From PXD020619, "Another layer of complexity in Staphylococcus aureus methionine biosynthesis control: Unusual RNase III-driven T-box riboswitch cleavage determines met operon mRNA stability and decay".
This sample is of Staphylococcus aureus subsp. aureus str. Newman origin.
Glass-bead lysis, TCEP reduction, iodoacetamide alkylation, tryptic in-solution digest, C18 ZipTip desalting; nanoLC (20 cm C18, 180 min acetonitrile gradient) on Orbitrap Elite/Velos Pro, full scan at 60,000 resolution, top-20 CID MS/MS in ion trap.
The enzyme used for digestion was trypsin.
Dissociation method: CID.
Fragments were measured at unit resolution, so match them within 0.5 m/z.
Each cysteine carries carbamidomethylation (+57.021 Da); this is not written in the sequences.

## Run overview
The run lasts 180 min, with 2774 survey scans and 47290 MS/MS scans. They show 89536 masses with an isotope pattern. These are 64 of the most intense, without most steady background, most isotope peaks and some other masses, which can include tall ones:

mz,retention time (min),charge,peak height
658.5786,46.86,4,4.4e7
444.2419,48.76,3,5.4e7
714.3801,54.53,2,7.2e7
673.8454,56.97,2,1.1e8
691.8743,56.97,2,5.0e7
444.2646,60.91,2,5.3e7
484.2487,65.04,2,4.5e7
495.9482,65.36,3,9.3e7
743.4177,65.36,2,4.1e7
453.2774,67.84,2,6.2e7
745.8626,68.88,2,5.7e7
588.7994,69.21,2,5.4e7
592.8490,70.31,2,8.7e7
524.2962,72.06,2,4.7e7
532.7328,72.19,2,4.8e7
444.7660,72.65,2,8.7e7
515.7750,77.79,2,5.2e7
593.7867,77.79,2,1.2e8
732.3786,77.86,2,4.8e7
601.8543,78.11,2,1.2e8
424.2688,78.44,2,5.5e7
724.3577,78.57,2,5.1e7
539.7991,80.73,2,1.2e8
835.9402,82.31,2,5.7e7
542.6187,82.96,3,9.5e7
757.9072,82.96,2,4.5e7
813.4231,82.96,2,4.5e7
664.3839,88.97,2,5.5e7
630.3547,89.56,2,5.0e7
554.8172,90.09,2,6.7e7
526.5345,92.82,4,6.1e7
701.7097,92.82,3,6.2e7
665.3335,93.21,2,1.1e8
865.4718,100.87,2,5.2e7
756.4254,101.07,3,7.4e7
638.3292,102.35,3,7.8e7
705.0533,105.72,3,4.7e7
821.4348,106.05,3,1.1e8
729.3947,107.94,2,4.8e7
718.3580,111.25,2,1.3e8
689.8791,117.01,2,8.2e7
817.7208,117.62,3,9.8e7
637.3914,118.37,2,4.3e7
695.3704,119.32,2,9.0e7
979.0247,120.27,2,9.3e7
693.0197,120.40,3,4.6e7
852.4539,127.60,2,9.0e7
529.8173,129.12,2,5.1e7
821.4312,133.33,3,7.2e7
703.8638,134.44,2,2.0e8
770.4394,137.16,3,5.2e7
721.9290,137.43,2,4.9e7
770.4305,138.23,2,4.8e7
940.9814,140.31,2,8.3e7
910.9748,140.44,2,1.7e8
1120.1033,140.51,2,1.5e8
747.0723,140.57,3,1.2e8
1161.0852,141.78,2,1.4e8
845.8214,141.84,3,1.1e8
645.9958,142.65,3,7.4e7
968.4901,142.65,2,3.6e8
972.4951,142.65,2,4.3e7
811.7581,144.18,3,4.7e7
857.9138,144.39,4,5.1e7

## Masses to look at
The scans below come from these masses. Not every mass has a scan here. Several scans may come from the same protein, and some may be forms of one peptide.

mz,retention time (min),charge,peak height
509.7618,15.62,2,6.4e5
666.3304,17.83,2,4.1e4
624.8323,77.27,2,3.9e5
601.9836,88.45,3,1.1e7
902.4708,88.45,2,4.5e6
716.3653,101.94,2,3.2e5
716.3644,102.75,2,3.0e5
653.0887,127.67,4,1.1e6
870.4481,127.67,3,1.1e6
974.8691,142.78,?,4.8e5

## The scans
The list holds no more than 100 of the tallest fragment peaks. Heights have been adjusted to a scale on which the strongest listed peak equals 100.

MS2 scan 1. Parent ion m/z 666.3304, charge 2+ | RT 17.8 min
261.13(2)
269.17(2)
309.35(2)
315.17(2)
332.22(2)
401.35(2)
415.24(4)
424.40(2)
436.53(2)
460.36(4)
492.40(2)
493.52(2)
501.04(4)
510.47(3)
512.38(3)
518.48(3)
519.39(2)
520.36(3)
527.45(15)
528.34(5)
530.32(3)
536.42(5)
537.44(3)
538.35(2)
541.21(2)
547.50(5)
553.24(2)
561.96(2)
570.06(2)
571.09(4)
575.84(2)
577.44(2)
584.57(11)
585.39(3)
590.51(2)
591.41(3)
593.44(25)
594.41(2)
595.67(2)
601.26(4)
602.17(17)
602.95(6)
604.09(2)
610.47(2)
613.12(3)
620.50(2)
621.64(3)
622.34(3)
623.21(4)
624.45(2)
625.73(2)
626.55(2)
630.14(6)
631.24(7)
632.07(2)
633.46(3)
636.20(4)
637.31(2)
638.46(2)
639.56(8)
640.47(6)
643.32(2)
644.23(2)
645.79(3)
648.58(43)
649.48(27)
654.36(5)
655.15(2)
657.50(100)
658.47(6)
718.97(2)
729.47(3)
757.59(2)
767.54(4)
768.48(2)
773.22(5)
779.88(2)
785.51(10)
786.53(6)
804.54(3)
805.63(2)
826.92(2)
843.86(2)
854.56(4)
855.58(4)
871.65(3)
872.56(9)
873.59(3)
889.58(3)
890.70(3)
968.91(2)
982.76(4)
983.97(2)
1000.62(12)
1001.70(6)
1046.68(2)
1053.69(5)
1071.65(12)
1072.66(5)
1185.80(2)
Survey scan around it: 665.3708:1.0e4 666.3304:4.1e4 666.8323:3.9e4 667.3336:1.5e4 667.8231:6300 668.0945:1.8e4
Annotated peaks:
| m/z | ion |
|---|---|
| 460.36 | y4 |
| 547.50 | y5 +S |
| 804.54 | y7 +EQ |
| 1046.68 | y9 +EI |
| 602.17 | y10(2+) +R |
| 415.24 | b3 +ERE |
| 785.51 | b6 +IEQ |
| 872.56 | b7 +S |
| 1000.62 | b8 +K |
| 1071.65 | b9 +A |
| 510.47 | b4-18 |
| 767.54 | b6-18 |
| 854.56 | b7-18 |
| 1053.69 | b9-18 |
| 527.45 | b9-18(2+) |
| 584.57 | b10-18(2+) |
| 657.50 | precursor-18(2+) |
| 805.63 | y7 M+1 |
| 873.59 | b7 M+1 |
| 1001.70 | b8 M+1 |
| 1072.66 | b9 M+1 |
Leading candidate: EREIEQSKANQ (firm)
Protein: Large ribosomal subunit protein uL29 (rpmC, P66172)

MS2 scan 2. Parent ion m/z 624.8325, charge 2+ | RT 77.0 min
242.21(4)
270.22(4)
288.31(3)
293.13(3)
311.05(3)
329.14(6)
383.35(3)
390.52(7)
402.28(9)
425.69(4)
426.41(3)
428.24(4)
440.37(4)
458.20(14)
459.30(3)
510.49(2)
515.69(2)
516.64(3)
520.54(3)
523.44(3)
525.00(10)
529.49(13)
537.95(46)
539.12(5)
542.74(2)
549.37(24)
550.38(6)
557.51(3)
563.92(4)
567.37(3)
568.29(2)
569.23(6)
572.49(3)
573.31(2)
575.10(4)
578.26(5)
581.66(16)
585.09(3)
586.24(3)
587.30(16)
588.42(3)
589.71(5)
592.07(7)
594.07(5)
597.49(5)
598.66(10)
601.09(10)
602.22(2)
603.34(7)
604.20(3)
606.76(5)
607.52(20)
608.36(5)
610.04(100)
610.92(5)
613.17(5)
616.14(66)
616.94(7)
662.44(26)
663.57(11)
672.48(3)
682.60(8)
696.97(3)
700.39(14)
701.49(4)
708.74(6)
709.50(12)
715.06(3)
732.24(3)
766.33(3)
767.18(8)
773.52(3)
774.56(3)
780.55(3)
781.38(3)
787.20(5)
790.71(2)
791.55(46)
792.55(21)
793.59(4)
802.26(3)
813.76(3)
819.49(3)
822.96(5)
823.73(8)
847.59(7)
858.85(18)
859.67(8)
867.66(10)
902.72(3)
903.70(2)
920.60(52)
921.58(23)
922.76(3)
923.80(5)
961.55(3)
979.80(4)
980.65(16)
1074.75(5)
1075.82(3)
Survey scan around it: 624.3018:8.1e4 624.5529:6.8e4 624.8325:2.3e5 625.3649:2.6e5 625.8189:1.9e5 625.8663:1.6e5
Annotated peaks:
| m/z | ion |
|---|---|
| 288.31 | y2 +LR |
| 402.28 | y3 +N |
| 549.37 | y4 +F |
| 662.44 | y5 +L |
| 791.55 | y6 +E |
| 920.60 | y7 +E |
| 525.00 | y8(2+) +K |
| 329.14 | b3 +(+26)-SSK |
| 458.20 | b4 +E |
| 587.30 | b5 +E |
| 700.39 | b6 +L |
| 961.55 | b8 +FN |
| 537.95 | b9(2+) +L |
| 270.22 | y2-18 |
| 773.52 | y6-18 |
| 616.14 | precursor-18(2+) |
| 459.30 | b4 M+1 |
| 550.38 | y4 M+1 |
| 588.42 | b5 M+1 |
| 663.57 | y5 M+1 |
| 701.49 | b6 M+1 |
| 792.55 | y6 M+1 |
| 921.58 | y7 M+1 |
Leading candidate: (+26)-SSKEELFNLR (good)
Protein: Large ribosomal subunit protein uL29 (rpmC, P66172)

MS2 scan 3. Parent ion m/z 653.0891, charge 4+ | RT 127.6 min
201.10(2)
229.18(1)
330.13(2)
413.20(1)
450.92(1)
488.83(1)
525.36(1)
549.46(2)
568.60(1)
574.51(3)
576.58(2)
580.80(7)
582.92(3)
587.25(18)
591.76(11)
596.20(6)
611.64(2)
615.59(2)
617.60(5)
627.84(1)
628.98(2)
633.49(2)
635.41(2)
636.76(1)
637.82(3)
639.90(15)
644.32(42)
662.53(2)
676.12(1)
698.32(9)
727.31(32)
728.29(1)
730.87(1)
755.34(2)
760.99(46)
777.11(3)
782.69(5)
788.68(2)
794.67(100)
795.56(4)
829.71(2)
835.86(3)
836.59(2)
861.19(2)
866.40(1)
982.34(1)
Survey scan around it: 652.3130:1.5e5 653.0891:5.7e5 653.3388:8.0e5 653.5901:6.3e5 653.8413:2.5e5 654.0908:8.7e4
Annotated peaks:
| m/z | ion |
|---|---|
| 549.46 | y4 |
| 861.19 | y14(2+) |
| 574.51 | y14(3+) |
| 617.60 | y15(3+) +E |
| 698.32 | y17(3+) +EI |
| 727.31 | y18(3+) +S |
| 760.99 | y19(3+) +T |
| 794.67 | y20(3+) +T |
| 644.32 | y5-18 |
| 201.10 | a2 |
Leading candidate: DLTTSEIEEQIKSSKEELFNLR (firm)
Protein: Large ribosomal subunit protein uL29 (rpmC, P66172)

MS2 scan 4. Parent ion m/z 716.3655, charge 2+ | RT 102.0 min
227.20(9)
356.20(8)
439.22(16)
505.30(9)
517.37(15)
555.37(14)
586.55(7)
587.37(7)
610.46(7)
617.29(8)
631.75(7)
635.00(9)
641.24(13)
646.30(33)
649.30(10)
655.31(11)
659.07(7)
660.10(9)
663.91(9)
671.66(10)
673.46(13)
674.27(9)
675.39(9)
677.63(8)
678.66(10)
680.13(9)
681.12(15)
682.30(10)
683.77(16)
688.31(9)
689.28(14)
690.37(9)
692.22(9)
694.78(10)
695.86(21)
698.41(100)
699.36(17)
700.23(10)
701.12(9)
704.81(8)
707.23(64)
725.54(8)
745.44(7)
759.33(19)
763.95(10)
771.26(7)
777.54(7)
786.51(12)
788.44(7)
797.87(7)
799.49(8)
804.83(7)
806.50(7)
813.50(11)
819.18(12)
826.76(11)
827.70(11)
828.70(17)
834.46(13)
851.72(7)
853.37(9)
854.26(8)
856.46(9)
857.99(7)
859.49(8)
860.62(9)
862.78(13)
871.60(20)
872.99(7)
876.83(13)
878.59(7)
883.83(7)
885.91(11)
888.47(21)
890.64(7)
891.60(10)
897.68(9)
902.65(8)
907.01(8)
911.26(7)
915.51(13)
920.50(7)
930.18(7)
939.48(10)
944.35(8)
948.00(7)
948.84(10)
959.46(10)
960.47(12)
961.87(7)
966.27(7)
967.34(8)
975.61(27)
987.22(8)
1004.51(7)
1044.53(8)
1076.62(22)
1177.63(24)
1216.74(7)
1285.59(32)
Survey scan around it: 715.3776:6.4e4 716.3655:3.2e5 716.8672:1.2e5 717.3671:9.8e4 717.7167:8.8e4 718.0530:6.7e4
Annotated peaks:
| m/z | ion |
|---|---|
| 517.37 | y4 |
| 646.30 | y5 +E |
| 759.33 | y6 +I |
| 888.47 | y7 +E |
| 975.61 | y8 +S |
| 1076.62 | y9 +T |
| 1177.63 | y10 +T |
| 356.20 | b3 +(+26)-DLT |
| 673.46 | b6 +TSE |
| 786.51 | b7 +I |
| 915.51 | b8 +E |
| 1044.53 | b9 +E |
| 1285.59 | b11 +QI |
| 439.22 | b4-18 |
| 655.31 | b6-18 |
| 227.20 | a2 |
| 707.23 | precursor-18(2+) |
Leading candidate: (+26)-DLTTSEIEEQIK (good)
Protein: Large ribosomal subunit protein uL29 (rpmC, P66172)

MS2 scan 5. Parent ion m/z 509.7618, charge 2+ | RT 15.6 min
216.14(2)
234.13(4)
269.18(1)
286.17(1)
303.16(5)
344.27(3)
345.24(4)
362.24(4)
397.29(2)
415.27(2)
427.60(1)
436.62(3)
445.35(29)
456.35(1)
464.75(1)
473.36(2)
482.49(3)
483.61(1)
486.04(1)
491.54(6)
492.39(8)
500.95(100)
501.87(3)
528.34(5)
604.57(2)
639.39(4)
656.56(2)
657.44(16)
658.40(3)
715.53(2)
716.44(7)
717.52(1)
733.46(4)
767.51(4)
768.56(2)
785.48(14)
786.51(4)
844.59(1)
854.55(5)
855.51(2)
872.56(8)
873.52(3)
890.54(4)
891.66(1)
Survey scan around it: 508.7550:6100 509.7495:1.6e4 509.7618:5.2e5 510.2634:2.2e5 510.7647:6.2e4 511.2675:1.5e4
Relative to scan 1, this peptide measures about 313.14 Da lighter. The peaks in common include that scan's b3 and b6. Shifted by that mass, divided by the ion's charge: that scan's y5 to 234.13 (y2 here), y9 to 733.46 (y6 here), y10(2+) to 445.35 (y7(2+) here).
Annotated peaks:
| m/z | ion |
|---|---|
| 234.13 | y2 +SK |
| 362.24 | y3 +Q |
| 733.46 | y6 +EIE |
| 445.35 | y7(2+) +R |
| 415.27 | b3 +ERE |
| 528.34 | b4 +I |
| 657.44 | b5 +E |
| 785.48 | b6 +Q |
| 216.14 | y2-18 |
| 344.27 | y3-18 |
| 345.24 | y3-17 |
| 715.53 | y6-18 |
| 716.44 | y6-17 |
| 639.39 | b5-18 |
| 767.51 | b6-18 |
| 854.55 | b7-18 |
| 872.56 | b7 or y7-17 |
| 500.95 | precursor-18(2+) |
| 658.40 | b5 M+1 |
| 717.52 | y6-17 M+1 |
| 768.56 | b6-18 M+1 |
| 786.51 | b6 M+1 |
Leading candidate: EREIEQSK (firm)
Protein: Large ribosomal subunit protein uL29 (rpmC, P66172)

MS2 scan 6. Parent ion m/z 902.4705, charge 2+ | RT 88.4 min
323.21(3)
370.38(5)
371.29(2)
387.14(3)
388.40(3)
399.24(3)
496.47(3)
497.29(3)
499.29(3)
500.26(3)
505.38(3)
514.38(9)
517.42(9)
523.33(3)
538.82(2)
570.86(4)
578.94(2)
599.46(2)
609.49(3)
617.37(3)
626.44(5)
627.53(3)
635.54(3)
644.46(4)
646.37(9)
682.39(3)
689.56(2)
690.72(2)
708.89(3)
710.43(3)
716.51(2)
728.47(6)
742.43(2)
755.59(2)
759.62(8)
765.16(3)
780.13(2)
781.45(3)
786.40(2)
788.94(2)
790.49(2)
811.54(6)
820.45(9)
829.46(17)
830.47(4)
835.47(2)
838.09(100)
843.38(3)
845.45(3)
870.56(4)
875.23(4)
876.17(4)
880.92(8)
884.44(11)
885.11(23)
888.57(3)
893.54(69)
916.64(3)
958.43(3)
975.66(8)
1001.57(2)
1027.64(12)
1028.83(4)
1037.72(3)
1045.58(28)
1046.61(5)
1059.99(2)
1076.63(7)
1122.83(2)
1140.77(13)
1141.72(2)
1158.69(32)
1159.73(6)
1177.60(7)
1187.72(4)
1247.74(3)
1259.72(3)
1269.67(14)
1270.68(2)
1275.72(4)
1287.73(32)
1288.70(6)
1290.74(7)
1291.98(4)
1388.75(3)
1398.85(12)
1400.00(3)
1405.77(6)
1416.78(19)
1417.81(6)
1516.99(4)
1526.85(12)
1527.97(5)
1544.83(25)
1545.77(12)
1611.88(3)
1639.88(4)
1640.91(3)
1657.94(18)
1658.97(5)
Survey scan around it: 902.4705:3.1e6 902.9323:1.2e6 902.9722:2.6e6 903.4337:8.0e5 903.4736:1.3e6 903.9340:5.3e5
Relative to scan 4, the neutral mass is about 372.21 Da heavier. The peaks in common include scan 4's y4, y5, y6, y8, y9 and y10. Moved by the same mass: that scan's b3 to 728.47 (b6 here), b6 to 1045.58 (b9 here), b7 to 1158.69 (b10 here), b8 to 1287.73 (b11 here), b9 to 1416.78 (b12 here).
Annotated peaks:
| m/z | ion |
|---|---|
| 388.40 | y3 +QIK |
| 517.42 | y4 +E |
| 646.37 | y5 +E |
| 759.62 | y6 +I |
| 975.66 | y8 +SE |
| 1076.63 | y9 +T |
| 538.82 | y9(2+) |
| 1177.60 | y10 +T |
| 1290.74 | y11 +L |
| 1405.77 | y12 +D |
| 781.45 | y13(2+) +R |
| 838.09 | y14(2+) +I |
| 399.24 | b3 +EIR |
| 514.38 | b4 +D |
| 728.47 | b6 +LT |
| 916.64 | b8 +TS |
| 1045.58 | b9 +E |
| 1158.69 | b10 +I |
| 1287.73 | b11 +E |
| 1416.78 | b12 +E |
| 1544.83 | b13 +Q |
| 1657.94 | b14 +I |
| 370.38 | y3-18 |
| 870.56 | y7-18 |
| 609.49 | b5-18 |
| 710.43 | b6-18 |
| 811.54 | b7-18 |
| 1027.64 | b9-18 |
| 1140.77 | b10-18 |
| 1269.67 | b11-18 |
| 1398.85 | b12-18 |
| 1526.85 | b13-18 |
| 1639.88 | b14-18 |
| 599.46 | a5 |
| 1259.72 | a11 |
| 829.46 | b7 or b14(2+) |
| 893.54 | precursor-18(2+) |
| 1028.83 | b9-18 M+1 |
| 1046.61 | b9 M+1 |
| 1288.70 | b11 M+1 |
| 1400.00 | b12-18 M+1 |
| 1417.81 | b12 M+1 |
| 1527.97 | b13-18 M+1 |
| 1545.77 | b13 M+1 |
| 1658.97 | b14 M+1 |
Leading candidate: EIRDLTTSEIEEQIK (firm)
Protein: Large ribosomal subunit protein uL29 (rpmC, P66172)

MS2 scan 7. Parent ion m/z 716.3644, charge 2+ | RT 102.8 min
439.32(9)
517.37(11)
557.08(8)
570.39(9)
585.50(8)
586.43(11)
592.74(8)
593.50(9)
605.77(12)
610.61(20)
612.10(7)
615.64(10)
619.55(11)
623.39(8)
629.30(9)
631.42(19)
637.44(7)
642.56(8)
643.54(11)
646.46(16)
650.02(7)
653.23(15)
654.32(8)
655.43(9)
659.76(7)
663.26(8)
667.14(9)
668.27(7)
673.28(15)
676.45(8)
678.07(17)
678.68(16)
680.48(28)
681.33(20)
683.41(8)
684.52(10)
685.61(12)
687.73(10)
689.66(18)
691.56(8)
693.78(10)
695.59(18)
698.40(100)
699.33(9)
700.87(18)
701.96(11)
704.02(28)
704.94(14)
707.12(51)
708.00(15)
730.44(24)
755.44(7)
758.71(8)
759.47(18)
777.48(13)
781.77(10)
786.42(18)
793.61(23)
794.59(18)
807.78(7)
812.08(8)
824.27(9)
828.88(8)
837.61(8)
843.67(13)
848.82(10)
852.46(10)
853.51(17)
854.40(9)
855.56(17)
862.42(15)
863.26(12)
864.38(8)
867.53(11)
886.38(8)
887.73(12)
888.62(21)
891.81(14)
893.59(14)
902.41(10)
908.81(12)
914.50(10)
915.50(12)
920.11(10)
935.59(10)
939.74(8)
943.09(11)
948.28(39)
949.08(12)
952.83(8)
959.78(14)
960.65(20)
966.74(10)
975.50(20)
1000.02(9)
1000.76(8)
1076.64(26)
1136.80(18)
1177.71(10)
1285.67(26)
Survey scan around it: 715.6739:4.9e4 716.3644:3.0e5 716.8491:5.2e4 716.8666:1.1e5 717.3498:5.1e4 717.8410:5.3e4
The same precursor as scan 4. Recurring here: scan 4's b11, y4, y5, y6, y7, y8, y9 and y10.
Annotated peaks:
| m/z | ion |
|---|---|
| 517.37 | y4 |
| 646.46 | y5 +E |
| 759.47 | y6 +I |
| 888.62 | y7 +E |
| 975.50 | y8 +S |
| 1076.64 | y9 +T |
| 1177.71 | y10 +T |
| 673.28 | b6 |
| 786.42 | b7 +I |
| 915.50 | b8 +E |
| 1285.67 | b11 +EQI |
| 439.32 | b4-18 |
| 707.12 | precursor-18(2+) |
Leading candidate: (+26)-DLTTSEIEEQIK (fair)
Protein: Large ribosomal subunit protein uL29 (rpmC, P66172), if the peptide is right

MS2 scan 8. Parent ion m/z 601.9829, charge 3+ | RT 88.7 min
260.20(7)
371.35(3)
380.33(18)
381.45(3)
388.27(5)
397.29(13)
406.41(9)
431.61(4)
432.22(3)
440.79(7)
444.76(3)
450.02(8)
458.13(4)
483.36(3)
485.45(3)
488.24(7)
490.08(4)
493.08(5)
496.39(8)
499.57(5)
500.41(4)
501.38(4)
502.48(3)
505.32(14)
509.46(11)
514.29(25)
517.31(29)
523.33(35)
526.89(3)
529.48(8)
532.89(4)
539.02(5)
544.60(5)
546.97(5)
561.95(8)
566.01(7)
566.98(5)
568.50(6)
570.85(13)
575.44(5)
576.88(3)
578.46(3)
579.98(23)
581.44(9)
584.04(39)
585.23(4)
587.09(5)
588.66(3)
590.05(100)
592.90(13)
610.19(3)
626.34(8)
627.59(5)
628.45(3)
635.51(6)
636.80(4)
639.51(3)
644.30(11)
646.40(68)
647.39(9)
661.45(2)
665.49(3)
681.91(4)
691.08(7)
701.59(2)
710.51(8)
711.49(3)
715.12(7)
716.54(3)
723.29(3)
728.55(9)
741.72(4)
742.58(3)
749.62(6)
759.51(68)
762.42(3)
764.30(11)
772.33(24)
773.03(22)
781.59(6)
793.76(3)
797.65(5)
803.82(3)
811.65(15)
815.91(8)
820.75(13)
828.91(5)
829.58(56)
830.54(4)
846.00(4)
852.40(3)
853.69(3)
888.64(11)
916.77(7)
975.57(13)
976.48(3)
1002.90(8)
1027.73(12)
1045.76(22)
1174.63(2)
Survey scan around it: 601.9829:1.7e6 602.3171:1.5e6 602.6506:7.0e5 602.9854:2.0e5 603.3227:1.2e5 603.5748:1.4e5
Same neutral mass as scan 6, in a different charge state and at about the same time. Shared peaks include scan 6's b4, b6, y3, y4, y5, y6, y8 and y13(2+).
Annotated peaks:
| m/z | ion |
|---|---|
| 260.20 | y2 +IK |
| 388.27 | y3 +Q |
| 517.31 | y4 +E |
| 646.40 | y5 +E |
| 759.51 | y6 +I |
| 380.33 | y6(2+) |
| 888.64 | y7 +E |
| 444.76 | y7(2+) |
| 975.57 | y8 +S |
| 781.59 | y13(2+) |
| 514.29 | b4 |
| 728.55 | b6 +LT |
| 523.33 | b9(2+) +TSE |
| 579.98 | b10(2+) +I |
| 644.30 | b11(2+) +E |
| 496.39 | b4-18 |
| 710.51 | b6-18 |
| 406.41 | b7-18(2+) |
| 450.02 | b8-18(2+) |
| 570.85 | b10-18(2+) |
| 829.58 | b14(2+) or b7 |
| 647.39 | y5 M+1 |
| 976.48 | y8 M+1 |
Leading candidate: EIRDLTTSEIEEQIK (firm)
Protein: Large ribosomal subunit protein uL29 (rpmC, P66172)

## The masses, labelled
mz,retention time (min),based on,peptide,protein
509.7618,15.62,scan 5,EREIEQSK,rpmC
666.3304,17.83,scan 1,EREIEQSKANQ,rpmC
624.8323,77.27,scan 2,(+26)-SSKEELFNLR,rpmC
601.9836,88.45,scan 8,EIRDLTTSEIEEQIK,rpmC
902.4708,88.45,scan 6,EIRDLTTSEIEEQIK,rpmC
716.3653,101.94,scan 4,(+26)-DLTTSEIEEQIK,rpmC
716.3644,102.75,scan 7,(+26)-DLTTSEIEEQIK (uncertain),"rpmC, if the peptide is right"
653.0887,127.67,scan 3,DLTTSEIEEQIKSSKEELFNLR,rpmC
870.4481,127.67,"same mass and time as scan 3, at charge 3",DLTTSEIEEQIKSSKEELFNLR,rpmC
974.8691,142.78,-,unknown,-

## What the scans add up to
- Scans 1, 2, 3, 4, 5, 6 and 8: 6 peptides of Large ribosomal subunit protein uL29 (rpmC, P66172). These scans cover residues 5-29 and 59-69 of its 69 residues. Scan 7 may belong here too.